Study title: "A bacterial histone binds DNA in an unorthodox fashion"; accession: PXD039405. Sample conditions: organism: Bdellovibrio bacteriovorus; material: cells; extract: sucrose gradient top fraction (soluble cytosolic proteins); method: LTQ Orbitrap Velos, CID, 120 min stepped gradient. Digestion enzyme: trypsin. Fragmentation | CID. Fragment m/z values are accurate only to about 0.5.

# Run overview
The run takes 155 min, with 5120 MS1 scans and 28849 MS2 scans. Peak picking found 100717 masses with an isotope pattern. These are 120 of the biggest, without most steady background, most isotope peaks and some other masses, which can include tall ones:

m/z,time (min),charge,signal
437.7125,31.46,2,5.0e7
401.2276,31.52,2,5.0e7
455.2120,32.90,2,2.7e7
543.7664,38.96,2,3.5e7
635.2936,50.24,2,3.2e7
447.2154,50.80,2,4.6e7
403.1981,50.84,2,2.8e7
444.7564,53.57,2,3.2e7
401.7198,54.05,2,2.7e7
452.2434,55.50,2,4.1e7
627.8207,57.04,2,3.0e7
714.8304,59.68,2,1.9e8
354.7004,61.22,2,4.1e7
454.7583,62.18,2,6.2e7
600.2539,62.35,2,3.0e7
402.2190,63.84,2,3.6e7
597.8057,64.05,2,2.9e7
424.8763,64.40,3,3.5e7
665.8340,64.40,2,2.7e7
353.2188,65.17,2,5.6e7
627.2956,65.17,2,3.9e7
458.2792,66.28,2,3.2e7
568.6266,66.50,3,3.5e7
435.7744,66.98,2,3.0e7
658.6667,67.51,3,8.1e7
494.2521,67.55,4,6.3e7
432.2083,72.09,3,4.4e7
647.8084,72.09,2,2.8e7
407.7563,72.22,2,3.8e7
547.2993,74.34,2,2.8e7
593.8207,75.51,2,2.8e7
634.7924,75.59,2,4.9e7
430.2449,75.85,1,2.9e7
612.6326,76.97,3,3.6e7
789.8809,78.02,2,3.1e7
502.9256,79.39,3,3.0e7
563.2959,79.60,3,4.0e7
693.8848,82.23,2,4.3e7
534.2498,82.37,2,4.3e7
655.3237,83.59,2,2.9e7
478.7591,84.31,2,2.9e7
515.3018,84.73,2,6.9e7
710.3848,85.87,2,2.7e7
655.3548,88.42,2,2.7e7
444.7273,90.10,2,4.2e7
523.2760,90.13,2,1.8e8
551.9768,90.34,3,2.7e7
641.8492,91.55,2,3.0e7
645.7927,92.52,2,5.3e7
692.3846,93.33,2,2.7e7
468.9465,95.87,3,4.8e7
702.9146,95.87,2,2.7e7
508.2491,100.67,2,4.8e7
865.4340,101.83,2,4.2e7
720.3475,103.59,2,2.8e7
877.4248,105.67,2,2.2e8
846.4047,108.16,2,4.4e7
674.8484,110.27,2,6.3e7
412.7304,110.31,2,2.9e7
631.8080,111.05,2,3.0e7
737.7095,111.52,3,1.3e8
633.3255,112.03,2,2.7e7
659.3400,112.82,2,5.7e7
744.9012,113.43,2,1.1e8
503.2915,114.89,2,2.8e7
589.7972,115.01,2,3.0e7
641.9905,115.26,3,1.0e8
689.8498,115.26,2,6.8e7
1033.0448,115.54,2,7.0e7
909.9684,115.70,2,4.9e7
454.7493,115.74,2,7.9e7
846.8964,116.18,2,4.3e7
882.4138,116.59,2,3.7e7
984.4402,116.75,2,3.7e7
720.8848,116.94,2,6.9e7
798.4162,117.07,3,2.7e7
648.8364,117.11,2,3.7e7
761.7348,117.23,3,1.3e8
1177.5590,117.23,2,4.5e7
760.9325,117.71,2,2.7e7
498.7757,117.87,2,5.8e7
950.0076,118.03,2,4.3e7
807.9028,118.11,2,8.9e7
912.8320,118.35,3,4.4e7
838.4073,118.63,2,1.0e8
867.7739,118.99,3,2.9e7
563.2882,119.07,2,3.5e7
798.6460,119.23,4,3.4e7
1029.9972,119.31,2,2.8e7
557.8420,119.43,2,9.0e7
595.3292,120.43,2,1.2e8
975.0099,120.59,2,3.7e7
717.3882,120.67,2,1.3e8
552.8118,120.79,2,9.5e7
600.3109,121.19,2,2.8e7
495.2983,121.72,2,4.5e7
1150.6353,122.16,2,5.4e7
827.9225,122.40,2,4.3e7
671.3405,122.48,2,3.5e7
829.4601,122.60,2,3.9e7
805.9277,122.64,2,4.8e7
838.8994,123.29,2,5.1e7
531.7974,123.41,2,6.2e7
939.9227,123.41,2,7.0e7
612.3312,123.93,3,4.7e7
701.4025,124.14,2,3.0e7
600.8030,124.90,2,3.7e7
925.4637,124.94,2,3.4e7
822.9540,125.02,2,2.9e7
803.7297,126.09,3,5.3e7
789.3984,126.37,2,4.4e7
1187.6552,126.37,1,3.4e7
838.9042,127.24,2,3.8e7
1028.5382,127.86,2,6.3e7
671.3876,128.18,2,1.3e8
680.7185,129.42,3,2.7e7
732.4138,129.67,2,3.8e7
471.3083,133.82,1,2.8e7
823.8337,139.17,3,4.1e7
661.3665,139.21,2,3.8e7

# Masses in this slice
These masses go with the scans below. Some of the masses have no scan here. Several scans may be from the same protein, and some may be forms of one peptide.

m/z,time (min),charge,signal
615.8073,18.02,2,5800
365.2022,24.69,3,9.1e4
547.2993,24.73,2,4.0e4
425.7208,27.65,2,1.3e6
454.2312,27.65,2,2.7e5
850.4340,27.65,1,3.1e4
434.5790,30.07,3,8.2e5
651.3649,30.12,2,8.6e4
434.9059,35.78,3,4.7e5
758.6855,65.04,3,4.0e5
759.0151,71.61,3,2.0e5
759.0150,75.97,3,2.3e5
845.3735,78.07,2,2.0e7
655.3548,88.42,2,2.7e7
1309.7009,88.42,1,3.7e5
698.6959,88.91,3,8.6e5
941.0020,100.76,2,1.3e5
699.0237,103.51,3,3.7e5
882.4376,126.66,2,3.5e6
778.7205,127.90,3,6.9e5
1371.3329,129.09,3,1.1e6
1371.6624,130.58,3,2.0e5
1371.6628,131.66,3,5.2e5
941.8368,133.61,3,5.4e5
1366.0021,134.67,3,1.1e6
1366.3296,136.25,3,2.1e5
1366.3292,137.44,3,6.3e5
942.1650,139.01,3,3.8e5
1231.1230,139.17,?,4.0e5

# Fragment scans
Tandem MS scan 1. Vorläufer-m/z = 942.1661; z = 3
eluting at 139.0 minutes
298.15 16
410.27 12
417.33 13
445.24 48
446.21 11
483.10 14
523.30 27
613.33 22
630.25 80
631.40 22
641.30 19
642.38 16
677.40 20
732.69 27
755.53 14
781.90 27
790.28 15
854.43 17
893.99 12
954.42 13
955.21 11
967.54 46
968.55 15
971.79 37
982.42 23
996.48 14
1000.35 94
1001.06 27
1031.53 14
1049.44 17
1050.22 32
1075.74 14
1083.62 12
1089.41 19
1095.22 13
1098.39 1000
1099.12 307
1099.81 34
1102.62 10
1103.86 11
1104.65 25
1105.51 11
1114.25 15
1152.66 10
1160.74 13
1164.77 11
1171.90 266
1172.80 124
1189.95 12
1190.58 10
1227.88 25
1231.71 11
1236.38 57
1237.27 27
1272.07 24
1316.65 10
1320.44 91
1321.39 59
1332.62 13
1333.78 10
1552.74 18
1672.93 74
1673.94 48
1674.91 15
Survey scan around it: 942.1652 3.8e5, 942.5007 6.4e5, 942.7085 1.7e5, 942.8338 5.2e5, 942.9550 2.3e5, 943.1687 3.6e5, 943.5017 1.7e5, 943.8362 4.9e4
Fragment assignments: 677.40: y6, 1672.93: y15, 971.79: y18++ +GVI, 1000.35: y19++ +G, 1098.39: y21++ +PV, 732.69: y21+++, 1171.90: y22++ +F, 1236.38: y23++ +E, 1272.07: y24++ +A, 1320.44: y25++ +P, 630.25: b6, 613.33: b6-NH3, 631.40: b6 13C, 1673.94: y15 13C
Best match: GQPAEFPVGGVIPGWTEALQLMK[+58.0055]VGGK
Assignment confidence: about even, 60%
Other contenders: GQPAEFPVGGVIPGWTEALQLMKVGGK[+58.0055] - less likely, 5%
Protein: Peptidyl-prolyl cis-trans isomerase (fkpA, Q6MK44), if the peptide is right

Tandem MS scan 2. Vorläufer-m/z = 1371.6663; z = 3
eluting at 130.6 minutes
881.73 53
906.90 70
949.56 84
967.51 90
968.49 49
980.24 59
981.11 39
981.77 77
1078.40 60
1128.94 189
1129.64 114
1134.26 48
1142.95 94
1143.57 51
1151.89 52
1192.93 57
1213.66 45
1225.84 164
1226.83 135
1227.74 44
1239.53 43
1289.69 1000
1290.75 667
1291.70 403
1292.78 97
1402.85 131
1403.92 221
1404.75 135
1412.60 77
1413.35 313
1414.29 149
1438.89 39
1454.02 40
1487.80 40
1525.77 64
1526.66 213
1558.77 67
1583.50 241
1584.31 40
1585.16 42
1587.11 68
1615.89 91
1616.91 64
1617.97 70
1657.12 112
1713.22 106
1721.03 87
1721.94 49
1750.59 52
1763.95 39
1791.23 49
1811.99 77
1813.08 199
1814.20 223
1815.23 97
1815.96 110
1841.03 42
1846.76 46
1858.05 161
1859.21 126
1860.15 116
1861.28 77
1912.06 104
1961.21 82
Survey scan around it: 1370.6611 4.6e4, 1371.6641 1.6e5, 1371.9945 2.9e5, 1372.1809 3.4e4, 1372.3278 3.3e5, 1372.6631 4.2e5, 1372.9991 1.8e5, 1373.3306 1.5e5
Fragment assignments: 949.56: y8, 1289.69: y11 +PGW, 1402.85: y12 +I, 1558.77: y14 +GV, 1615.89: y15 +G, 1811.99: y17 +PV, 980.24: y18++ +F, 1128.94: y21++ +PAE, 1438.89: y26++, 1525.77: y28++ +SS, 1583.50: y29++ +D, 1657.12: y30++ +F, 1721.03: y31++ +Q, 1858.05: b17, 1151.89: b21++, 1403.92: b27-H2O++, 1290.75: y11 13C, 1616.91: y15 13C, 1859.21: b17 13C
Best match: GTLTNGEQFDSSYDRGQ[+0.9840]PAEFPVGGVIPGWTEALQLM[+15.9949]K
Assignment confidence: about even, 60%
Other contenders: GTLTN[+0.9840]GEQFDSSYDRGQPAEFPVGGVIPGWTEALQLM[+15.9949]K - less likely, 5%
Protein: Peptidyl-prolyl cis-trans isomerase (fkpA, Q6MK44), if the peptide is right

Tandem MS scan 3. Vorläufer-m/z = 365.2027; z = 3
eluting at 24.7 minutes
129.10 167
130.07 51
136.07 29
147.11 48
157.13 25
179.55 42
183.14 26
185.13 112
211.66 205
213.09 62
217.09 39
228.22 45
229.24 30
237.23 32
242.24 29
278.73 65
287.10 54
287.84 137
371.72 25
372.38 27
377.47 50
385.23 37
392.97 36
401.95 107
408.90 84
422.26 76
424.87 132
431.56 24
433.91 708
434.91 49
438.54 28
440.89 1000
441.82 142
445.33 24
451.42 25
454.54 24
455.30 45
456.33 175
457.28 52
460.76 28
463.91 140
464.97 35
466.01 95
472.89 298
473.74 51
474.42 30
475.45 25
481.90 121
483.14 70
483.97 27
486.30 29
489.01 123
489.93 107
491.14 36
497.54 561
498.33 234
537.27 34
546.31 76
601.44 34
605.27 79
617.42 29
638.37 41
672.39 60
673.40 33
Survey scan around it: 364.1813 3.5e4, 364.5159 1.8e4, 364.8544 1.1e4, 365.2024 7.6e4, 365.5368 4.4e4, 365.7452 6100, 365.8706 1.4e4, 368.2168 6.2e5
Fragment assignments: 147.11: y1 +K, 422.26: y3 +M[+15.9949]K, 211.66: y3++, 537.27: y4 +D, 638.37: y5 +T, 433.91: y7++ +LD, 497.54: y8++ +K, 228.22: b2 +VK, 456.33: b4 +LD, 672.39: b6 +TD, 129.10: y1-H2O, 424.87: y7-H2O++, 489.01: y8-H2O++, 457.28: b4 13C, 673.40: b6 13C
Best match: VKLDTDM[+15.9949]KK
Assignment confidence: almost certain, 99%
Protein: Peptidyl-prolyl cis-trans isomerase (fkpA, Q6MK44)

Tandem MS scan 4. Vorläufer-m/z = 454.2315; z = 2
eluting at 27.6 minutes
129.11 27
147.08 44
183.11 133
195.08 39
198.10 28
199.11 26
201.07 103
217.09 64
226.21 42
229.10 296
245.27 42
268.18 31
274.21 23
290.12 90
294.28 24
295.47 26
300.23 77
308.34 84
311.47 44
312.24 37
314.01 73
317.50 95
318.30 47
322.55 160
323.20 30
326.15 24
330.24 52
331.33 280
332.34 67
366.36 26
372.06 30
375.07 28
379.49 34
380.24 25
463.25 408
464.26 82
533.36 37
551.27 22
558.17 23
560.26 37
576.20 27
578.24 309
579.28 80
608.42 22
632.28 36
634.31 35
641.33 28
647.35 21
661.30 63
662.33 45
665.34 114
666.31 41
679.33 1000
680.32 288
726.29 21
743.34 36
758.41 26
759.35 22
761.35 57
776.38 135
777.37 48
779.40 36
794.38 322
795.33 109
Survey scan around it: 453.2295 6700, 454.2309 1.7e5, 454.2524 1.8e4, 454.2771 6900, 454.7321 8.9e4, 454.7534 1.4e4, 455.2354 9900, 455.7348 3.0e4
Fragment assignments: 147.08: y1 +K, 463.25: y3 +MK[+57.0215], 578.24: y4 +D, 290.12: y4++, 679.33: y5 +T, 794.38: y6 +D, 229.10: b2 +LD, 330.24: b3 +T, 576.20: b5 +DM, 761.35: b6 +K[+57.0215], 129.11: y1-H2O, 560.26: y4-H2O, 661.30: y5-H2O, 331.33: y5-H2O++, 776.38: y6-H2O, 558.17: b5-H2O, 743.34: b6-H2O, 201.07: a2, 464.26: y3 13C, 579.28: y4 13C, 680.32: y5 13C, 795.33: y6 13C
Best match: LDTDMK[+57.0215]K
Assignment confidence: highly likely, 90%
Protein: Peptidyl-prolyl cis-trans isomerase (fkpA, Q6MK44)

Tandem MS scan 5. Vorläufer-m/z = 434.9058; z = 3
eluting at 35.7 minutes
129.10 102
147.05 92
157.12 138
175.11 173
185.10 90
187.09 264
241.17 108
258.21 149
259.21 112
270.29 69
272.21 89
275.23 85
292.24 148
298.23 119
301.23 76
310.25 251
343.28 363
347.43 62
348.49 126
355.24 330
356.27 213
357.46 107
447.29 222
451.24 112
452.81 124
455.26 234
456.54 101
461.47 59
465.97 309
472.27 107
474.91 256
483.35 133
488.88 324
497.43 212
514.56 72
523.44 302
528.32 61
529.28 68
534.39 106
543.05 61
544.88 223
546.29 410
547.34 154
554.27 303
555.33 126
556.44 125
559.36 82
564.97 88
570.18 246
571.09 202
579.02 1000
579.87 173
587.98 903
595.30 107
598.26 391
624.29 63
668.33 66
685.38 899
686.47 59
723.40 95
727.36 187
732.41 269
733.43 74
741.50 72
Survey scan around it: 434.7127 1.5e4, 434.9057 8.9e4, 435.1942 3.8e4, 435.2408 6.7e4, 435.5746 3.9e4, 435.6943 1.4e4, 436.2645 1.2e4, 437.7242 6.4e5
Fragment assignments: 147.05: y1 +K, 310.25: y2 +Y, 447.29: y3 +H, 546.29: y4 +V, 732.41: y5 +K[+58.0055], 465.97: y7++ +VV, 523.44: y8++ +D, 587.98: y9++ +E, 258.21: b2 +KE, 187.09: b3++ +D, 472.27: b4 +V, 497.43: b8++, 579.02: b9++ +Y, 129.10: y1-H2O, 528.32: y4-H2O, 529.28: y4-NH3, 241.17: b2-NH3, 455.26: b4-NH3, 547.34: y4 13C, 733.43: y5 13C
Best match: KEDVVK[+58.0055]VHYK
Assignment confidence: more likely than not, 75%
Protein: Peptidyl-prolyl cis-trans isomerase (fkpA, Q6MK44), if the peptide is right

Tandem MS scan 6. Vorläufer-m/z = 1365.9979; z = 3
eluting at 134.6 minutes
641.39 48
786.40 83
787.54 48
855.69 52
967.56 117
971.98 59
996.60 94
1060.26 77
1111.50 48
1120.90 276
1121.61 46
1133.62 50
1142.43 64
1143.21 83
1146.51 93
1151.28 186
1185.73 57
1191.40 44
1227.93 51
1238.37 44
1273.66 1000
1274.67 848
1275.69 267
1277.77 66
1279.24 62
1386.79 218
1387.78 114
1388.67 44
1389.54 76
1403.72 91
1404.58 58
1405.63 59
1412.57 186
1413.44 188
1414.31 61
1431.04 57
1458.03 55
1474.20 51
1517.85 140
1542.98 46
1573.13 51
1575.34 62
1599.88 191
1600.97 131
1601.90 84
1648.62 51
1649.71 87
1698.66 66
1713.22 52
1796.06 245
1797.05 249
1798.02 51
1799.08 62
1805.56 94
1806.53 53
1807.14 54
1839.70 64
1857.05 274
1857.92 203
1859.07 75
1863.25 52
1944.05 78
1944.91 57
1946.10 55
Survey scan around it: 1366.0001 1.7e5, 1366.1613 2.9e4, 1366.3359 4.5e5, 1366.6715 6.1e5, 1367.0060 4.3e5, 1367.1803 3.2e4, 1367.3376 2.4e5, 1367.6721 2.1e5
Fragment assignments: 1273.66: y11, 1386.79: y12 +I, 1542.98: y14 +GV, 1599.88: y15 +G, 1796.06: y17 +PV, 971.98: y18++ +F, 1120.90: y21++ +PAE, 1648.62: y30++, 1805.56: y33++ +GEQ, 1151.28: b21++, 1277.77: b24++ +PVG, 1412.57: b27++ +GVI, 1274.67: y11 13C, 1387.78: y12 13C, 1600.97: y15 13C, 1797.05: y17 13C
Best match: GTLTNGEQFDSSYDRGQPAEFPVGGVIPGWTEALQLMK
Assignment confidence: highly likely, 90%
Protein: Peptidyl-prolyl cis-trans isomerase (fkpA, Q6MK44)

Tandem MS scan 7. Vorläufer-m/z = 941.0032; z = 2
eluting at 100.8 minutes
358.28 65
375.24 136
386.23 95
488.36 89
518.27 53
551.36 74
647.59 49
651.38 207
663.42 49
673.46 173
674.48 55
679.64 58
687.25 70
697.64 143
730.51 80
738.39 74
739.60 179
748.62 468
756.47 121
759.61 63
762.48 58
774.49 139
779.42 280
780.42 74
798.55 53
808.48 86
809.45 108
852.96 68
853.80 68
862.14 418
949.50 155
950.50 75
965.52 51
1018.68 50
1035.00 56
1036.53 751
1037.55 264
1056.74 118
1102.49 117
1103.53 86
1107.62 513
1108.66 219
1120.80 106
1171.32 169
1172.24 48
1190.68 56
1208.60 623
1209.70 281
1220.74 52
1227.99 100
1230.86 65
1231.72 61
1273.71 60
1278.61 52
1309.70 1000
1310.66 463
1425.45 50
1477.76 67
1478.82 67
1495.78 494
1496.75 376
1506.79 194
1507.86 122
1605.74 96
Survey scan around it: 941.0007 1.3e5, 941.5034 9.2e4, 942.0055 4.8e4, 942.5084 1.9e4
Fragment assignments: 375.24: y3 +VEK, 488.36: y4 +I, 651.38: y5 +Y, 779.42: y6 +Q, 949.50: y8 +GL, 1036.53: y9 +S, 1107.62: y10 +A, 1208.60: y11 +T, 1309.70: y12 +T, 1495.78: y13 +K[+58.0055], 748.62: y13++, 862.14: y16++ +AGV, 386.23: b5, 673.46: b7 +K[+58.0055]T, 774.49: b8 +T, 1102.49: b12, 697.64: b14++ +QY, 1506.79: b15 +I, 1605.74: b16 +V, 762.48: y6-NH3, 1018.68: y9-H2O, 1190.68: y11-H2O, 1477.76: y13-H2O, 739.60: y13-H2O++, 852.96: y16-H2O++, 756.47: b8-H2O, 674.48: b7 13C, 780.42: y6 13C, 950.50: y8 13C, 1037.55: y9 13C, 1103.53: b12 13C, 1108.66: y10 13C, 1209.70: y11 13C, 1310.66: y12 13C, 1496.75: y13 13C, 1507.86: b15 13C
Best match: SAAGVK[+58.0055]TTASGLQYIVEK
Assignment confidence: more likely than not, 75%
Protein: Peptidyl-prolyl cis-trans isomerase (fkpA, Q6MK44), if the peptide is right

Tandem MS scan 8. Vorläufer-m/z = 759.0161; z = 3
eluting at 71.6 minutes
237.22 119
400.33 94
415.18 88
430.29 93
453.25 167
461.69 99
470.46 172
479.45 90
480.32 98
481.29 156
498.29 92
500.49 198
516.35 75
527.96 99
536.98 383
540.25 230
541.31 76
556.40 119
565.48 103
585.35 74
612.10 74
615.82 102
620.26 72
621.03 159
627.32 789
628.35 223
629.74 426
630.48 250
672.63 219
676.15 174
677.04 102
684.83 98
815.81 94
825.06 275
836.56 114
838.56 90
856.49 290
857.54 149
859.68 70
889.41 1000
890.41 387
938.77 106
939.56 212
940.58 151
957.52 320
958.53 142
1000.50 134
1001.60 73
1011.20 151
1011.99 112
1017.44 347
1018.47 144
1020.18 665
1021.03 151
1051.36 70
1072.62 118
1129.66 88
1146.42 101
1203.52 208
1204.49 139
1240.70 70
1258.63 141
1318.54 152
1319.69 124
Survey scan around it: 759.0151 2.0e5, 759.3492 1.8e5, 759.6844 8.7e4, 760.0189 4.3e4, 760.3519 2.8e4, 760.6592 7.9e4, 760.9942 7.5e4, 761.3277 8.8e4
Fragment assignments: 453.25: y3 +YDR, 540.25: y4 +S, 627.32: y5 +S, 889.41: y7 +FD, 1017.44: y8 +Q, 1146.42: y9 +E, 1203.52: y10 +G, 938.77: y16++, 1020.18: y17++ +Y, 237.22: b2 +VH, 400.33: b3 +Y, 1072.62: b9, 536.98: b9++, 1129.66: b10 +G, 565.48: b10++, 1258.63: b11 +E, 629.74: b11++, 825.06: b14++ +QFD, 1051.36: b18++, 836.56: y15-H2O++, 527.96: b9-H2O++, 556.40: b10-H2O++, 1240.70: b11-H2O, 621.03: b11-H2O++, 684.83: b12-H2O++, 859.68: b15-H2O++, 541.31: y4 13C, 628.35: y5 13C, 890.41: y7 13C, 1018.47: y8 13C, 1204.49: y10 13C
Best match: VHYK[+58.0055]GTLTNGEQFDSSYDR
Assignment confidence: more likely than not, 65%
Protein: Peptidyl-prolyl cis-trans isomerase (fkpA, Q6MK44), if the peptide is right

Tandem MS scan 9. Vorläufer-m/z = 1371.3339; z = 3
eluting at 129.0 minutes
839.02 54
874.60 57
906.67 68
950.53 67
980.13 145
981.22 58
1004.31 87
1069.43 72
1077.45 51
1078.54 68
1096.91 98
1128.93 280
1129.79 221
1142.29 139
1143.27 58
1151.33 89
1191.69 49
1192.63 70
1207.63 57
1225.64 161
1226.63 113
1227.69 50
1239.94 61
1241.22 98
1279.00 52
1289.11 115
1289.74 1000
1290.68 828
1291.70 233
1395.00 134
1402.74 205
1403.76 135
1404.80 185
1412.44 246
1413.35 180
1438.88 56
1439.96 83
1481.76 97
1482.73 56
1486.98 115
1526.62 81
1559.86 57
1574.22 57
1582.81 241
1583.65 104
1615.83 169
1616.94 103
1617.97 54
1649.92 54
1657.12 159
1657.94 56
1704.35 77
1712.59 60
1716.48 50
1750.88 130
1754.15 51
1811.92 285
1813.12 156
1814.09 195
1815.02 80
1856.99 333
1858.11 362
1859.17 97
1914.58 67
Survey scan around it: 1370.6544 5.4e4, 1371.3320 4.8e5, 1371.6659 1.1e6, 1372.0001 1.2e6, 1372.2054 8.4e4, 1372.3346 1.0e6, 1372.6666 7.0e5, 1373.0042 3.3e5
Against scan 6, this peptide measures about 16.01 Da heavier. The peaks in common include scan 6's b21++ and b27++. Shifted by that mass, divided by the ion's charge: scan 6's y11 to 1289.74, y12 to 1402.74, y15 to 1615.83, y17 to 1811.92, y18++ to 980.13.
Fragment assignments: 1289.74: y11, 1402.74: y12 +I, 1615.83: y15 +GGV, 1811.92: y17 +PV, 906.67: y17++, 980.13: y18++ +F, 1128.93: y21++ +PAE, 1481.76: y27++, 1856.99: b17, 1077.45: b20++ +PAE, 1151.33: b21++ +F, 1412.44: b27++, 1142.29: b21-H2O++, 1290.68: y11 13C, 1403.76: y12 13C, 1616.94: y15 13C, 1858.11: b17 13C
Best match: GTLTNGEQFDSSYDRGQPAEFPVGGVIPGWTEALQLM[+15.9949]K
Assignment confidence: highly likely, 90%
Protein: Peptidyl-prolyl cis-trans isomerase (fkpA, Q6MK44)

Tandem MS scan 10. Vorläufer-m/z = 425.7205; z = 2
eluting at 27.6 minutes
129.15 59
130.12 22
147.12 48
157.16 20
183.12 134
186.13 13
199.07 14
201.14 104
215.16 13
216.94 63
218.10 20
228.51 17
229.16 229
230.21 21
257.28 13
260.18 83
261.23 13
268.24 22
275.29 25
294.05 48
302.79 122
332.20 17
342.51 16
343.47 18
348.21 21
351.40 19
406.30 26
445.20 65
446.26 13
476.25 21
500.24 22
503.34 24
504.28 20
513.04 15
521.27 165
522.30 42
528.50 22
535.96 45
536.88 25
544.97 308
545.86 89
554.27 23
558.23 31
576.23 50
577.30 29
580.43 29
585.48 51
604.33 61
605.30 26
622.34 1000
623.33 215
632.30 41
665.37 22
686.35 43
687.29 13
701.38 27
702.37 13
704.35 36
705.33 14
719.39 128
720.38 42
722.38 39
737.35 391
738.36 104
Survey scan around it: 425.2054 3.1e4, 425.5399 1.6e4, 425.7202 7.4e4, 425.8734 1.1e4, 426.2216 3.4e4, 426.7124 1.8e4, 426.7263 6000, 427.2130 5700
Relative to scan 4, this peptide measures about 57.02 Da lighter. Shared peaks include scan 4's b2, b5 and y1. Shifted by that mass: scan 4's b6 to 704.35, y3 to 406.30, y4 to 521.27, y5 to 622.34, y6 to 737.35.
Fragment assignments: 147.12: y1 +K, 275.29: y2 +K, 406.30: y3 +M, 521.27: y4 +D, 622.34: y5 +T, 737.35: y6 +D, 229.16: b2 +LD, 445.20: b4 +TD, 576.23: b5 +M, 704.35: b6 +K, 129.15: y1-H2O, 503.34: y4-H2O, 604.33: y5-H2O, 302.79: y5-H2O++, 719.39: y6-H2O, 558.23: b5-H2O, 686.35: b6-H2O, 201.14: a2, 446.26: b4 13C, 522.30: y4 13C, 623.33: y5 13C, 705.33: b6 13C, 738.36: y6 13C
Best match: LDTDMKK
Assignment confidence: almost certain, 99%
Protein: Peptidyl-prolyl cis-trans isomerase (fkpA, Q6MK44)

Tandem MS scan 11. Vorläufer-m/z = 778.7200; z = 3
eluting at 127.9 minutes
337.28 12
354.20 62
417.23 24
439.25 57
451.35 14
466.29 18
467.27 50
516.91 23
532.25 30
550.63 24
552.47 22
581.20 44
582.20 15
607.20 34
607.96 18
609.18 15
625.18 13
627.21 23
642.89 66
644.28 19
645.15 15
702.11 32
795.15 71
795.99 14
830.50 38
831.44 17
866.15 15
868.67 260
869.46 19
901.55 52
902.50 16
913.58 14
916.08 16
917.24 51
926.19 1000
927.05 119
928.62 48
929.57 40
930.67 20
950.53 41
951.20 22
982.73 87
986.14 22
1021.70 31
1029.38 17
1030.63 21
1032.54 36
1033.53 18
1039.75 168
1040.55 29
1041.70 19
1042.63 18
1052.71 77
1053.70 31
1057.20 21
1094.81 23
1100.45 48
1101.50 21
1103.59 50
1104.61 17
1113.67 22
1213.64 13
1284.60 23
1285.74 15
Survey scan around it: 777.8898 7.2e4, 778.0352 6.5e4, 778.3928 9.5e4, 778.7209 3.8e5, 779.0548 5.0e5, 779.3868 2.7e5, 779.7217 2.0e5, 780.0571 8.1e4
Fragment assignments: 417.23: y5, 532.25: y6 +D, 830.50: y8 +LK[+57.0215], 901.55: y9 +A, 1032.54: y10 +M, 516.91: y10++, 552.47: y11++ +A, 702.11: y14++ +DAL, 795.15: y16++ +DA, 868.67: y17++ +F, 926.19: y18++ +D, 982.73: y19++ +I, 1039.75: y20++ +N, 354.20: b3-NH3, 467.27: b4-NH3, 581.20: b5-H2O, 1100.45: b10-H2O, 1284.60: b12-H2O, 642.89: b12-H2O++, 582.20: b5-H2O 13C, 831.44: y8 13C, 902.50: y9 13C, 1033.53: y10 13C, 1285.74: b12-H2O 13C
Best match: QQNIDFDADALAMALK[+57.0215]DAAAGK
Assignment confidence: more likely than not, 70%
Protein: Peptidyl-prolyl cis-trans isomerase (fkpA, Q6MK44), if the peptide is right

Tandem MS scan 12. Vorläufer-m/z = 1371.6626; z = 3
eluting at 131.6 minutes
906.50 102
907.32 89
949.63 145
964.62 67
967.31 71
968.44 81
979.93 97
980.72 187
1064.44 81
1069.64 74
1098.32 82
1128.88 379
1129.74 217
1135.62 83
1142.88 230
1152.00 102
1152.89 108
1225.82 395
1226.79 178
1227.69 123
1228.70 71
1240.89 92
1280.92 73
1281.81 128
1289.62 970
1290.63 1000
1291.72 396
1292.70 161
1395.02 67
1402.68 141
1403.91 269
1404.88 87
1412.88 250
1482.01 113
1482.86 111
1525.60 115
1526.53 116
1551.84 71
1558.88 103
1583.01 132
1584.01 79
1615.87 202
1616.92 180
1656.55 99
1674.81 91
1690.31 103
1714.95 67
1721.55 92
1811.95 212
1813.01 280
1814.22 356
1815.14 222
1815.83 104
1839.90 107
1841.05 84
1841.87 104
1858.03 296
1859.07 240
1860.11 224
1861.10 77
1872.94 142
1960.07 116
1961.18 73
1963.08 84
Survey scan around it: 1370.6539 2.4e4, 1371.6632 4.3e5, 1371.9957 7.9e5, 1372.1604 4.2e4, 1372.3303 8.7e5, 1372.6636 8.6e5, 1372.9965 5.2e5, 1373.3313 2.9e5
Against scan 9, the neutral mass is about 0.99 Da heavier. The peaks in common include that scan's b27++, y11, y12, y15, y17, y17++, y21++ and y27++.
Fragment assignments: 1135.62: y9, 1289.62: y11 +PG, 1402.68: y12 +I, 1558.88: y14 +GV, 1615.87: y15 +G, 1714.95: y16 +V, 1811.95: y17 +P, 906.50: y17++, 1128.88: y21++, 1482.01: y27++, 1525.60: y28++ +S, 1656.55: y30++ +FD, 1064.44: b10, 1412.88: b27++, 1403.91: b27-H2O++, 949.63: y8 or b9, 1583.01: y29++ or b30++, 1616.92: y15 13C
Best match: GTLTN[+0.9840]GEQFDSSYDRGQPAEFPVGGVIPGWTEALQLM[+15.9949]K
Assignment confidence: more likely than not, 75%
Other contenders: GTLTNGEQ[+0.9840]FDSSYDRGQPAEFPVGGVIPGWTEALQLM[+15.9949]K - less likely, 5%
Protein: Peptidyl-prolyl cis-trans isomerase (fkpA, Q6MK44)

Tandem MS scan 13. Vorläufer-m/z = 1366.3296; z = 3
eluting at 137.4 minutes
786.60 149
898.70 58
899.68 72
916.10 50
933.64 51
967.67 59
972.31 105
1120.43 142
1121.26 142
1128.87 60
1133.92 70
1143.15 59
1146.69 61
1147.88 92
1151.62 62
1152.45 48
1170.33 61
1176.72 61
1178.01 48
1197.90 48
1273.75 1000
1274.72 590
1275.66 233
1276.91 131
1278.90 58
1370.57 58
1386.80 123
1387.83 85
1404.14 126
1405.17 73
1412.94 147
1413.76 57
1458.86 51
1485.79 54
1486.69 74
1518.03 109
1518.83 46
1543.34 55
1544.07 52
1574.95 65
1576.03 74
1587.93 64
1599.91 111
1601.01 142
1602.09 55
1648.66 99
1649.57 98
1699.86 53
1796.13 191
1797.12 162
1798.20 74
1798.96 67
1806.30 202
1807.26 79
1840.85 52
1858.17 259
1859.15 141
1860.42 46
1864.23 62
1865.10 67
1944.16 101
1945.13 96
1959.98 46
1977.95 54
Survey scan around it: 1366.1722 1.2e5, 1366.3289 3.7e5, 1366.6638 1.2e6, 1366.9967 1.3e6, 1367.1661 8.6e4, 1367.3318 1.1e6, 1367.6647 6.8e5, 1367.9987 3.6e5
Fragment assignments: 933.64: y8, 1176.72: y10 +GW, 1273.75: y11 +P, 1386.80: y12 +I, 1485.79: y13 +V, 1599.91: y15 +GG, 1796.13: y17 +PV, 898.70: y17++, 972.31: y18++ +F, 1120.43: y21++ +PAE, 1574.95: y29++, 1648.66: y30++ +F, 1412.94: b27++, 1840.85: b17-NH3, 1404.14: b27-H2O++ or b27-NH3++, 1274.72: y11 13C, 1387.83: y12 13C, 1797.12: y17 13C
Best match: GTLTN[+0.9840]GEQFDSSYDRGQPAEFPVGGVIPGWTEALQLMK
Assignment confidence: about even, 40%
Other contenders: GTLTNGEQFDSSYDRGQ[+0.9840]PAEFPVGGVIPGWTEALQLMK - less likely, 30%; GTLTNGEQ[+0.9840]FDSSYDRGQPAEFPVGGVIPGWTEALQLMK - less likely, 5%
Protein: Peptidyl-prolyl cis-trans isomerase (fkpA, Q6MK44), if the peptide is right

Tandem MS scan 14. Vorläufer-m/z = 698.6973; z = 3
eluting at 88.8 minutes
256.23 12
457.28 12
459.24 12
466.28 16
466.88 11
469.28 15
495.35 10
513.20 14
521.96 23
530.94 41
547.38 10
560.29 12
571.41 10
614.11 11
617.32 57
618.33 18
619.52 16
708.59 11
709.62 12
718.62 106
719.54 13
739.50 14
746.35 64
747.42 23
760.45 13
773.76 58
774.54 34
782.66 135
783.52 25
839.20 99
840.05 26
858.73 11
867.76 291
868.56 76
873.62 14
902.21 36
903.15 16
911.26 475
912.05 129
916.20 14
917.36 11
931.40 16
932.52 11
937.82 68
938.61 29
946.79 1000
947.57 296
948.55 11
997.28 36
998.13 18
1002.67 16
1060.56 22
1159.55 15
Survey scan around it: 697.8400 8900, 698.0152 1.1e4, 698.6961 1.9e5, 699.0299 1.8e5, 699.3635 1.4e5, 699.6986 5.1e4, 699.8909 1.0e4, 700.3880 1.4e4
Fragment assignments: none made
Best match: no confident match

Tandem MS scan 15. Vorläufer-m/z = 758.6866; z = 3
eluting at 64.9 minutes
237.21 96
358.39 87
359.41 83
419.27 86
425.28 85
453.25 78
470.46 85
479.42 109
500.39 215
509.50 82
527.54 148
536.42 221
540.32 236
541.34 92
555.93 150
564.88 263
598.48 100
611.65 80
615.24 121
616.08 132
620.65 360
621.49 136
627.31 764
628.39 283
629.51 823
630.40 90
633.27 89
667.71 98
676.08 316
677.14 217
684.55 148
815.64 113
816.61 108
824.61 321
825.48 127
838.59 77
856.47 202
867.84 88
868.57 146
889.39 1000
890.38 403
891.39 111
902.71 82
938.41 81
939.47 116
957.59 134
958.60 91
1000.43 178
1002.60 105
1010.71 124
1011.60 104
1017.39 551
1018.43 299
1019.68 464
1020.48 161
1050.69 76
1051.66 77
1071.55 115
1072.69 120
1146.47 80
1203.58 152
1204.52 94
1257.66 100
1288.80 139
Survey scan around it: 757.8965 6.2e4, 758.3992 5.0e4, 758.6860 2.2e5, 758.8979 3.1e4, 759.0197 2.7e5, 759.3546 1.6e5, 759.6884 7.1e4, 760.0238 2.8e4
Fragment assignments: 453.25: y3 +YDR, 540.32: y4 +S, 627.31: y5 +S, 889.39: y7 +FD, 1017.39: y8 +Q, 1146.47: y9 +E, 1203.58: y10 +G, 938.41: y16++, 1019.68: y17++ +Y, 237.21: b2 +VH, 856.47: b7, 957.59: b8 +T, 479.42: b8++, 1071.55: b9 +N, 536.42: b9++, 1257.66: b11 +GE, 629.51: b11++, 824.61: b14++ +QFD, 867.84: b15++ +S, 1050.69: b18++ +SYD, 1000.43: y8-NH3, 838.59: b7-H2O, 939.47: b8-H2O, 527.54: b9-H2O++, 555.93: b10-H2O++, 684.55: b12-H2O++, 815.64: b14-H2O++, 564.88: b10++ or y9-H2O++, 541.34: y4 13C, 628.39: y5 13C, 890.38: y7 13C, 958.60: b8 13C, 1018.43: y8 13C, 1204.52: y10 13C
Best match: VHYK[+57.0215]GTLTNGEQFDSSYDR
Assignment confidence: more likely than not, 70%
Protein: Peptidyl-prolyl cis-trans isomerase (fkpA, Q6MK44), if the peptide is right

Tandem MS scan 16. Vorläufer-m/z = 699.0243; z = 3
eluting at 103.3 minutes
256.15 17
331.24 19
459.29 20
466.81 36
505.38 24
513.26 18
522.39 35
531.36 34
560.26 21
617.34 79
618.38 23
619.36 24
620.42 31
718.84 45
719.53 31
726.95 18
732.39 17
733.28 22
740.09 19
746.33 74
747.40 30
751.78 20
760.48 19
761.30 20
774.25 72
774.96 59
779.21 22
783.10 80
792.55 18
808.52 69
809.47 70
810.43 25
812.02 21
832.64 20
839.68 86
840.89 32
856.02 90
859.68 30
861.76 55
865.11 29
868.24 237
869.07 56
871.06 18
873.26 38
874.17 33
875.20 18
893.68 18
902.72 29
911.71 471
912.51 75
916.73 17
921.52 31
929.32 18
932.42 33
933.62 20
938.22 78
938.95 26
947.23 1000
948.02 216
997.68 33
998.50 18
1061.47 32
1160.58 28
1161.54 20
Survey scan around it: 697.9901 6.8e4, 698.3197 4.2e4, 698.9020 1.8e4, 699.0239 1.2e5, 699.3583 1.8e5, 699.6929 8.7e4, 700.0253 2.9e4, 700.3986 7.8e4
Fragment assignments: 459.29: y5, 560.26: y6 +T, 617.34: y7 +G, 746.33: y8 +E, 932.42: y9 +K[+58.0055], 1061.47: y10 +E, 1160.58: y11 +V, 718.84: y13++ +YI, 783.10: y14++ +Q, 839.68: y15++ +L, 868.24: y16++ +G, 911.71: y17++ +S, 947.23: y18++ +A, 997.68: y19++ +T, 618.38: y7 13C, 747.40: y8 13C, 933.62: y9 13C, 1161.54: y11 13C
Best match: TTASGLQYIVEK[+58.0055]EGTGASPK
Assignment confidence: more likely than not, 75%
Protein: Peptidyl-prolyl cis-trans isomerase (fkpA, Q6MK44), if the peptide is right

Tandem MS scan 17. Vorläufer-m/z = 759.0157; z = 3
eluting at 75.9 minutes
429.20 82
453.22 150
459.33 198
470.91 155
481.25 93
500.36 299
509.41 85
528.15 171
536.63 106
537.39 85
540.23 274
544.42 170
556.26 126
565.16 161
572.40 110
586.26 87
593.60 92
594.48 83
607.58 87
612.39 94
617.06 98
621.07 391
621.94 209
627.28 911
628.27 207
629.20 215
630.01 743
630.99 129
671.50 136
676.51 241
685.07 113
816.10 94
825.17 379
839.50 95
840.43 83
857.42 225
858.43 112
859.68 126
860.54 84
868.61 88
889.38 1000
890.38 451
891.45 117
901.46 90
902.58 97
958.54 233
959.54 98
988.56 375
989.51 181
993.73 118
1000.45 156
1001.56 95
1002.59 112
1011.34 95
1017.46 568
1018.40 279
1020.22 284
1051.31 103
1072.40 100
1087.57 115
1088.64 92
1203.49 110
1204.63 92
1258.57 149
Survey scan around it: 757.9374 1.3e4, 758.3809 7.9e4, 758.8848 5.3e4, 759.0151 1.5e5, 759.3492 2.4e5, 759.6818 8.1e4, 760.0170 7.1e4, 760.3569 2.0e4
Fragment assignments: 453.22: y3 +YDR, 540.23: y4 +S, 627.28: y5 +S, 889.38: y7 +FD, 1017.46: y8 +Q, 509.41: y8++, 1203.49: y10 +GE, 1020.22: y17++, 586.26: b4, 857.42: b7 +GTL, 429.20: b7++, 958.54: b8 +T, 1258.57: b11 +NGE, 630.01: b11++, 825.17: b14++ +QFD, 868.61: b15++ +S, 993.73: b17++ +SY, 1000.45: y8-NH3, 839.50: b7-H2O, 621.07: b11-H2O++, 628.27: y5 13C, 858.43: b7 13C, 890.38: y7 13C, 959.54: b8 13C, 1001.56: y8-NH3 13C, 1018.40: y8 13C, 1204.63: y10 13C
Best match: VHYK[+58.0055]GTLTNGEQFDSSYDR
Assignment confidence: more likely than not, 70%
Protein: Peptidyl-prolyl cis-trans isomerase (fkpA, Q6MK44), if the peptide is right

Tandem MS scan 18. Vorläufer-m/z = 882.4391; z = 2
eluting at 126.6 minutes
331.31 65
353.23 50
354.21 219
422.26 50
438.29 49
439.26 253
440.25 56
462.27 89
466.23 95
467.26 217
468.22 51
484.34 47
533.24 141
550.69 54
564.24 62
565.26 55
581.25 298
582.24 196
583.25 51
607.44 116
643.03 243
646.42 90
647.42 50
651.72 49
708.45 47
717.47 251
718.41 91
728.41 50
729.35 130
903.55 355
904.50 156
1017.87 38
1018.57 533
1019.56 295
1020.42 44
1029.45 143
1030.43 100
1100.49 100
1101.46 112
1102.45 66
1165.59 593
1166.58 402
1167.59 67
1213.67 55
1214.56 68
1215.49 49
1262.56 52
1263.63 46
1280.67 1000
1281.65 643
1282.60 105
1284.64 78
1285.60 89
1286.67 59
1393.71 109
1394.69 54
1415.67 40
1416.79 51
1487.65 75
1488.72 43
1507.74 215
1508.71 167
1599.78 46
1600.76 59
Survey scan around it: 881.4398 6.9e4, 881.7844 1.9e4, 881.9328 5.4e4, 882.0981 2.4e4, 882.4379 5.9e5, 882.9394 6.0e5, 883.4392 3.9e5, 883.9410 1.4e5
Fragment assignments: 331.31: y3 +ALK, 462.27: y4 +M, 533.24: y5 +A, 646.42: y6 +L, 717.47: y7 +A, 903.55: y9 +AD, 1018.57: y10 +D, 1165.59: y11 +F, 1280.67: y12 +D, 1393.71: y13 +I, 1507.74: y14 +N, 484.34: b4, 1262.56: y12-H2O, 353.23: b3-H2O, 354.21: b3-NH3, 466.23: b4-H2O, 467.26: b4-NH3, 581.25: b5-H2O, 728.41: b6-H2O, 729.35: b6-NH3, 1029.45: b9-H2O, 1100.49: b10-H2O, 1101.46: b10-NH3, 1213.67: b11-H2O, 1214.56: b11-NH3, 1284.64: b12-H2O, 1285.60: b12-NH3, 1415.67: b13-H2O, 1487.65: b14-NH3, 1599.78: b15-H2O, 1600.76: b15-NH3, 468.22: b4-NH3 13C, 647.42: y6 13C, 904.50: y9 13C, 1019.56: y10 13C, 1102.45: b10-NH3 13C, 1166.58: y11 13C, 1215.49: b11-NH3 13C, 1281.65: y12 13C, 1286.67: b12-NH3 13C, 1394.69: y13 13C, 1488.72: b14-NH3 13C, 1508.71: y14 13C
Best match: QQNIDFDADALAMALK
Assignment confidence: almost certain, 99%
Protein: Peptidyl-prolyl cis-trans isomerase (fkpA, Q6MK44)

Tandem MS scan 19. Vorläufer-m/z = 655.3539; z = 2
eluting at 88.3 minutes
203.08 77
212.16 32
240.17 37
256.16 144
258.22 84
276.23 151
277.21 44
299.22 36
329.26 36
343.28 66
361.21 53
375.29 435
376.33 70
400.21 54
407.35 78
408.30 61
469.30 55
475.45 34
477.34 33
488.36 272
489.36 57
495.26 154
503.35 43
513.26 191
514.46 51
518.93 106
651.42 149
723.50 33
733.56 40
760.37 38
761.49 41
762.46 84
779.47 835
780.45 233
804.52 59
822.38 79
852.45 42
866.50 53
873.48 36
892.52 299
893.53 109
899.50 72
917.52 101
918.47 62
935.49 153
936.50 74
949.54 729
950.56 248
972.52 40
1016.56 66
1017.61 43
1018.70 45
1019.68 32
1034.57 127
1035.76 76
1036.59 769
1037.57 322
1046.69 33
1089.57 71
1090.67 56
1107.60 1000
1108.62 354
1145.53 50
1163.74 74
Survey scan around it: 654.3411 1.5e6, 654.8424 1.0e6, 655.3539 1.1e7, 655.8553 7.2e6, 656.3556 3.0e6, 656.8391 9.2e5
Fragment assignments: 276.23: y2 +EK, 375.29: y3 +V, 488.36: y4 +I, 651.42: y5 +Y, 779.47: y6 +Q, 892.52: y7 +L, 949.54: y8 +G, 475.45: y8++, 1036.59: y9 +S, 518.93: y9++, 1107.60: y10 +A, 203.08: b2 +TT, 361.21: b4 +AS, 822.38: b8, 935.49: b9 +I, 1034.57: b10 +V, 1163.74: b11 +E, 258.22: y2-H2O, 761.49: y6-H2O, 762.46: y6-NH3, 1089.57: y10-H2O, 256.16: b3-H2O, 343.28: b4-H2O, 400.21: b5-H2O, 513.26: b6-H2O, 804.52: b8-H2O, 917.52: b9-H2O, 1016.56: b10-H2O, 1145.53: b11-H2O, 503.35: a6, 376.33: y3 13C, 489.36: y4 13C, 780.45: y6 13C, 893.53: y7 13C, 936.50: b9 13C, 950.56: y8 13C, 1035.76: b10 13C, 1037.57: y9 13C, 1108.62: y10 13C
Best match: TTASGLQYIVEK
Assignment confidence: almost certain, 99%
Protein: Peptidyl-prolyl cis-trans isomerase (fkpA, Q6MK44)

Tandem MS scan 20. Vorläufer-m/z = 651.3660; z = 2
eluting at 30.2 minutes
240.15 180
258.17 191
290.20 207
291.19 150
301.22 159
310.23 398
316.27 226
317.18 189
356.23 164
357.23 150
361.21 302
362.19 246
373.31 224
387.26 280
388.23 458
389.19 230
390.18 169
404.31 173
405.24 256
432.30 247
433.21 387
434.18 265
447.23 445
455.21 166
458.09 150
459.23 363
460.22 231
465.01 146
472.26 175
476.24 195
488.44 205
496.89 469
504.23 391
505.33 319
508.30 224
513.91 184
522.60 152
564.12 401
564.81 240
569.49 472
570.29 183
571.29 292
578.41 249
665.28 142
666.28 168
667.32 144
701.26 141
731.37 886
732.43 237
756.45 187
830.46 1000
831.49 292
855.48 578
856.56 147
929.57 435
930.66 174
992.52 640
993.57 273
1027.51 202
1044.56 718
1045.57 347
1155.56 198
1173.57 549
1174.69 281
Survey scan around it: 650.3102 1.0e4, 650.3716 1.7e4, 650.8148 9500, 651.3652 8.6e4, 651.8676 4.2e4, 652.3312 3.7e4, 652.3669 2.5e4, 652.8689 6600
Fragment assignments: 310.23: y2 +YK, 447.23: y3 +H, 731.37: y5 +K[+57.0215]V, 830.46: y6 +V, 929.57: y7 +V, 1044.56: y8 +D, 1173.57: y9 +E, 258.17: b2 +KE, 472.26: b4 +DV, 571.29: b5 +V, 756.45: b6 +K[+57.0215], 855.48: b7 +V, 992.52: b8 +H, 496.89: b8++, 1155.56: b9 +Y, 1027.51: y8-NH3, 240.15: b2-H2O, 455.21: b4-NH3, 578.41: b9++ or y9-H2O++, 732.43: y5 13C, 831.49: y6 13C, 856.56: b7 13C, 930.66: y7 13C, 993.57: b8 13C, 1045.57: y8 13C, 1174.69: y9 13C
Best match: KEDVVK[+57.0215]VHYK
Assignment confidence: highly likely, 90%
Protein: Peptidyl-prolyl cis-trans isomerase (fkpA, Q6MK44)

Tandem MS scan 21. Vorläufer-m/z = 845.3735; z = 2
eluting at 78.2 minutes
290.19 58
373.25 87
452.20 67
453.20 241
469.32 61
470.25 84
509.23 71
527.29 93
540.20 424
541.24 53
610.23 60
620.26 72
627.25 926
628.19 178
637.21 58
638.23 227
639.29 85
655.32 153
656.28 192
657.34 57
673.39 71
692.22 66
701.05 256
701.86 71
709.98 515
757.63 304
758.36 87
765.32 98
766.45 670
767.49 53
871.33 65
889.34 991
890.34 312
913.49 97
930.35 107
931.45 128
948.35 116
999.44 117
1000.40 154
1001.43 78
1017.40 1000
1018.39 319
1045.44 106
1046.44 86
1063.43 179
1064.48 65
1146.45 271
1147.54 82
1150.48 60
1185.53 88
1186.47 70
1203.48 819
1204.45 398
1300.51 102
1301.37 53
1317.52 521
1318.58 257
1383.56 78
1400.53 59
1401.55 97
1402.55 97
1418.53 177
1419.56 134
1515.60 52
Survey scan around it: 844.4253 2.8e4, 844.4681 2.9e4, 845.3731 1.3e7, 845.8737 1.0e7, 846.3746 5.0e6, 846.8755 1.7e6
Fragment assignments: 290.19: y2 +DR, 453.20: y3 +Y, 540.20: y4 +S, 627.25: y5 +S, 889.34: y7 +FD, 1017.40: y8 +Q, 509.23: y8++, 1146.45: y9 +E, 1203.48: y10 +G, 1317.52: y11 +N, 1418.53: y12 +T, 709.98: y12++, 766.45: y13++ +L, 373.25: b4, 673.39: b7 +NGE, 948.35: b9 +QF, 1063.43: b10 +D, 1150.48: b11 +S, 1515.60: b14 +SYD, 610.23: y5-NH3, 871.33: y7-H2O, 999.44: y8-H2O, 1000.40: y8-NH3, 1185.53: y10-H2O, 1300.51: y11-NH3, 1401.55: y12-NH3, 469.32: b5-H2O, 470.25: b5-NH3, 527.29: b6-NH3, 655.32: b7-H2O, 656.28: b7-NH3, 930.35: b9-H2O, 931.45: b9-NH3, 1045.44: b10-H2O, 1383.56: b13-NH3, 541.24: y4 13C, 628.19: y5 13C, 657.34: b7-NH3 13C, 890.34: y7 13C, 1001.43: y8-NH3 13C, 1018.39: y8 13C, 1064.48: b10 13C, 1147.54: y9 13C, 1204.45: y10 13C, 1301.37: y11-NH3 13C, 1318.58: y11 13C, 1402.55: y12-NH3 13C, 1419.56: y12 13C
Best match: GTLTNGEQFDSSYDR
Assignment confidence: almost certain, 99%
Protein: Peptidyl-prolyl cis-trans isomerase (fkpA, Q6MK44)

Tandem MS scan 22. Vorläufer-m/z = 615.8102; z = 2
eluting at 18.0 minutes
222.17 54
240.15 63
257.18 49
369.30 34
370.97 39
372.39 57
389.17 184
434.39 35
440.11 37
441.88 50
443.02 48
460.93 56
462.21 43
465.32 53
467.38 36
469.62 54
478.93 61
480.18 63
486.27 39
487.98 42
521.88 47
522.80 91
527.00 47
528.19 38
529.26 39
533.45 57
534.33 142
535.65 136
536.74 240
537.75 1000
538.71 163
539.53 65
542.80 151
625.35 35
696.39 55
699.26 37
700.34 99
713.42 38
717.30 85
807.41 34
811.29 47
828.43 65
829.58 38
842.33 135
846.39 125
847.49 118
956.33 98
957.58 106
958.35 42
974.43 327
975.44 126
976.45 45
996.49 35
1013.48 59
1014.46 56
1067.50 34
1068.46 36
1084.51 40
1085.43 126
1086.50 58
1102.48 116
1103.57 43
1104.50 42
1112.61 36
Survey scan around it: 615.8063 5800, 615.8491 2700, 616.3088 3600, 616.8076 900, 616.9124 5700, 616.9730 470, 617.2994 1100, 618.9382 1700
Fragment assignments: 389.17: y4, 717.30: y7 +QAE, 846.39: y8 +E, 974.43: y9 +Q, 1102.48: y10 +Q, 257.18: b2 +KQ, 713.42: b6, 842.33: b7 +E, 1013.48: b9 +GN, 699.26: y7-H2O, 700.34: y7-NH3, 828.43: y8-H2O, 956.33: y9-H2O, 1085.43: y10-NH3, 240.15: b2-NH3, 625.35: b5-NH3, 696.39: b6-NH3, 996.49: b9-NH3, 1067.50: b10-NH3, 486.27: a4, 542.80: b10++ or y10-H2O++, 829.58: y8-H2O 13C, 975.44: y9 13C, 1086.50: y10-NH3 13C, 1103.57: y10 13C
Best match: KQQEQAEGNAK
Assignment confidence: almost certain, 99%
Protein: Peptidyl-prolyl cis-trans isomerase (fkpA, Q6MK44)

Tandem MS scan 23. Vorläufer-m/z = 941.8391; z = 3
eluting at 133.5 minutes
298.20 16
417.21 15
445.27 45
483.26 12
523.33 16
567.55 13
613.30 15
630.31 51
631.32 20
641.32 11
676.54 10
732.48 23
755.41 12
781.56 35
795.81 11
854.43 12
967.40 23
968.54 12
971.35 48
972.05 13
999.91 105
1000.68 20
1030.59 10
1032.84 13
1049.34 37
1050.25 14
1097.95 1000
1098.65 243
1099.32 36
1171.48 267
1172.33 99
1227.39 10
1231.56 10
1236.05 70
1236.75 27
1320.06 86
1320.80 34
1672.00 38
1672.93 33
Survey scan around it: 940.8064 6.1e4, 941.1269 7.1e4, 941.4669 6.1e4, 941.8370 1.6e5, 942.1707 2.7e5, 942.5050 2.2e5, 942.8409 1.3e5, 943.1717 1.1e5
Fragment assignments: 1672.00: y15, 971.35: y18++ +GVI, 999.91: y19++ +G, 1049.34: y20++ +V, 1097.95: y21++ +P, 732.48: y21+++, 1171.48: y22++ +F, 1236.05: y23++ +E, 1320.06: y25++ +PA, 483.26: b5, 630.31: b6 +F, 631.32: b6 13C, 1672.93: y15 13C
Best match: GQPAEFPVGGVIPGWTEALQLMK[+57.0215]VGGK
Assignment confidence: less likely, 20%
Other contenders: GQPAEFPVGGVIPGWTEALQLMKVGGK[+57.0215] - less likely, 10%
Protein: Peptidyl-prolyl cis-trans isomerase (fkpA, Q6MK44), if the peptide is right

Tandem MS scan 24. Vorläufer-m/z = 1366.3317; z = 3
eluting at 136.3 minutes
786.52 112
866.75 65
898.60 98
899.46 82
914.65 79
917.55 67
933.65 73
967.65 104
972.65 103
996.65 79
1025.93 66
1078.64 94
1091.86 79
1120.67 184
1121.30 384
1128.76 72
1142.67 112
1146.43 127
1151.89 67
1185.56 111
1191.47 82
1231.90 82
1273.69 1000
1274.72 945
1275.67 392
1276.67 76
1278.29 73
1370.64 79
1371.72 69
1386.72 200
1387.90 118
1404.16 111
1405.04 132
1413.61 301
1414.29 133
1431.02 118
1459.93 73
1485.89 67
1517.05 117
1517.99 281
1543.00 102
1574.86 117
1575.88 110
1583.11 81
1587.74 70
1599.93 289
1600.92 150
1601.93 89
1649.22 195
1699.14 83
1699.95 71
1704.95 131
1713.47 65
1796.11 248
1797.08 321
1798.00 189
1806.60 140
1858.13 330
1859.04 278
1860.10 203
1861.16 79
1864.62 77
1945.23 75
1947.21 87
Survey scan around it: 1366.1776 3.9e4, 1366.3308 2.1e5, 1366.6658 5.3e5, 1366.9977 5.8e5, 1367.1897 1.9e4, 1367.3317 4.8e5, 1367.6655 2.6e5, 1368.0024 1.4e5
Fragment assignments: 933.65: y8, 1273.69: y11 +PGW, 1386.72: y12 +I, 1485.89: y13 +V, 1543.00: y14 +G, 1599.93: y15 +G, 1699.14: y16 +V, 1796.11: y17 +P, 898.60: y17++, 1120.67: y21++, 1574.86: y29++, 1858.13: b17, 1151.89: b21++, 1278.29: b24++ +PVG, 1583.11: b30++, 1274.72: y11 13C, 1387.90: y12 13C, 1600.92: y15 13C, 1699.95: y16 13C, 1859.04: b17 13C
Best match: GTLTN[+0.9840]GEQFDSSYDRGQPAEFPVGGVIPGWTEALQLMK
Assignment confidence: less likely, 15%
Other contenders: GTLTNGEQFDSSYDRGQPAEFPVGGVIPGWTEALQLMK at M+1 - less likely, 15%; GTLTNGEQFDSSYDRGQ[+0.9840]PAEFPVGGVIPGWTEALQLMK - less likely, 10%
Protein: Peptidyl-prolyl cis-trans isomerase (fkpA, Q6MK44), if the peptide is right

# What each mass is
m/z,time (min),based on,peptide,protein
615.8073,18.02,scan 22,KQQEQAEGNAK,fkpA
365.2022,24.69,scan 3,VKLDTDM[+15.9949]KK,fkpA
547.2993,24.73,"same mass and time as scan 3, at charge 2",VKLDTDM[+15.9949]KK,fkpA
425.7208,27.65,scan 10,LDTDMKK,fkpA
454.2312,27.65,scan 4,LDTDMK[+57.0215]K,fkpA
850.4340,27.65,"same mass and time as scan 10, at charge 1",LDTDMKK,fkpA
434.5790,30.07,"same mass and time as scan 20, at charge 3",KEDVVK[+57.0215]VHYK,fkpA
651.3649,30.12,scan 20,KEDVVK[+57.0215]VHYK,fkpA
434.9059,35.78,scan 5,KEDVVK[+58.0055]VHYK (uncertain),"fkpA, if the peptide is right"
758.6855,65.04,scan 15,VHYK[+57.0215]GTLTNGEQFDSSYDR (uncertain),"fkpA, if the peptide is right"
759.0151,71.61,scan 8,VHYK[+58.0055]GTLTNGEQFDSSYDR (uncertain),"fkpA, if the peptide is right"
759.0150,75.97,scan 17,VHYK[+58.0055]GTLTNGEQFDSSYDR (uncertain),"fkpA, if the peptide is right"
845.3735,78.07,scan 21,GTLTNGEQFDSSYDR,fkpA
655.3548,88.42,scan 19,TTASGLQYIVEK,fkpA
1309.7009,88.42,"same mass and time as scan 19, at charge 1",TTASGLQYIVEK,fkpA
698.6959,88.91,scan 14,unlabelled,-
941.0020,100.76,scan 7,SAAGVK[+58.0055]TTASGLQYIVEK (uncertain),"fkpA, if the peptide is right"
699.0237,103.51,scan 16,TTASGLQYIVEK[+58.0055]EGTGASPK (uncertain),"fkpA, if the peptide is right"
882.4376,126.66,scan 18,QQNIDFDADALAMALK,fkpA
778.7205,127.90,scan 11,QQNIDFDADALAMALK[+57.0215]DAAAGK (uncertain),"fkpA, if the peptide is right"
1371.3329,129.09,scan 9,GTLTNGEQFDSSYDRGQPAEFPVGGVIPGWTEALQLM[+15.9949]K,fkpA
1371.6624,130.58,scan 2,GTLTNGEQFDSSYDRGQ[+0.9840]PAEFPVGGVIPGWTEALQLM[+15.9949]K (uncertain),"fkpA, if the peptide is right"
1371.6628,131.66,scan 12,GTLTN[+0.9840]GEQFDSSYDRGQPAEFPVGGVIPGWTEALQLM[+15.9949]K (site uncertain),fkpA
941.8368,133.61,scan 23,GQPAEFPVGGVIPGWTEALQLMK[+57.0215]VGGK (only a guess),"fkpA, if the peptide is right"
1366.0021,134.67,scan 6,GTLTNGEQFDSSYDRGQPAEFPVGGVIPGWTEALQLMK,fkpA
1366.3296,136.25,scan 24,GTLTN[+0.9840]GEQFDSSYDRGQPAEFPVGGVIPGWTEALQLMK (only a guess),"fkpA, if the peptide is right"
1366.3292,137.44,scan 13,GTLTN[+0.9840]GEQFDSSYDRGQPAEFPVGGVIPGWTEALQLMK (only a guess),"fkpA, if the peptide is right"
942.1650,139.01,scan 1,GQPAEFPVGGVIPGWTEALQLMK[+58.0055]VGGK (uncertain),"fkpA, if the peptide is right"
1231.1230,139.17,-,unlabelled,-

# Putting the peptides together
- Scans 3, 4, 6, 9, 10, 12, 18, 19, 20, 21 and 22: 8 peptides of Peptidyl-prolyl cis-trans isomerase (fkpA, Q6MK44). These scans cover residues 24-32, 47-62, 90-100, 117-128 and 137-184 of its 231 residues. Scans 1, 2, 5, 7, 8, 11, 13, 15, 16, 17, 23 and 24 may belong here too.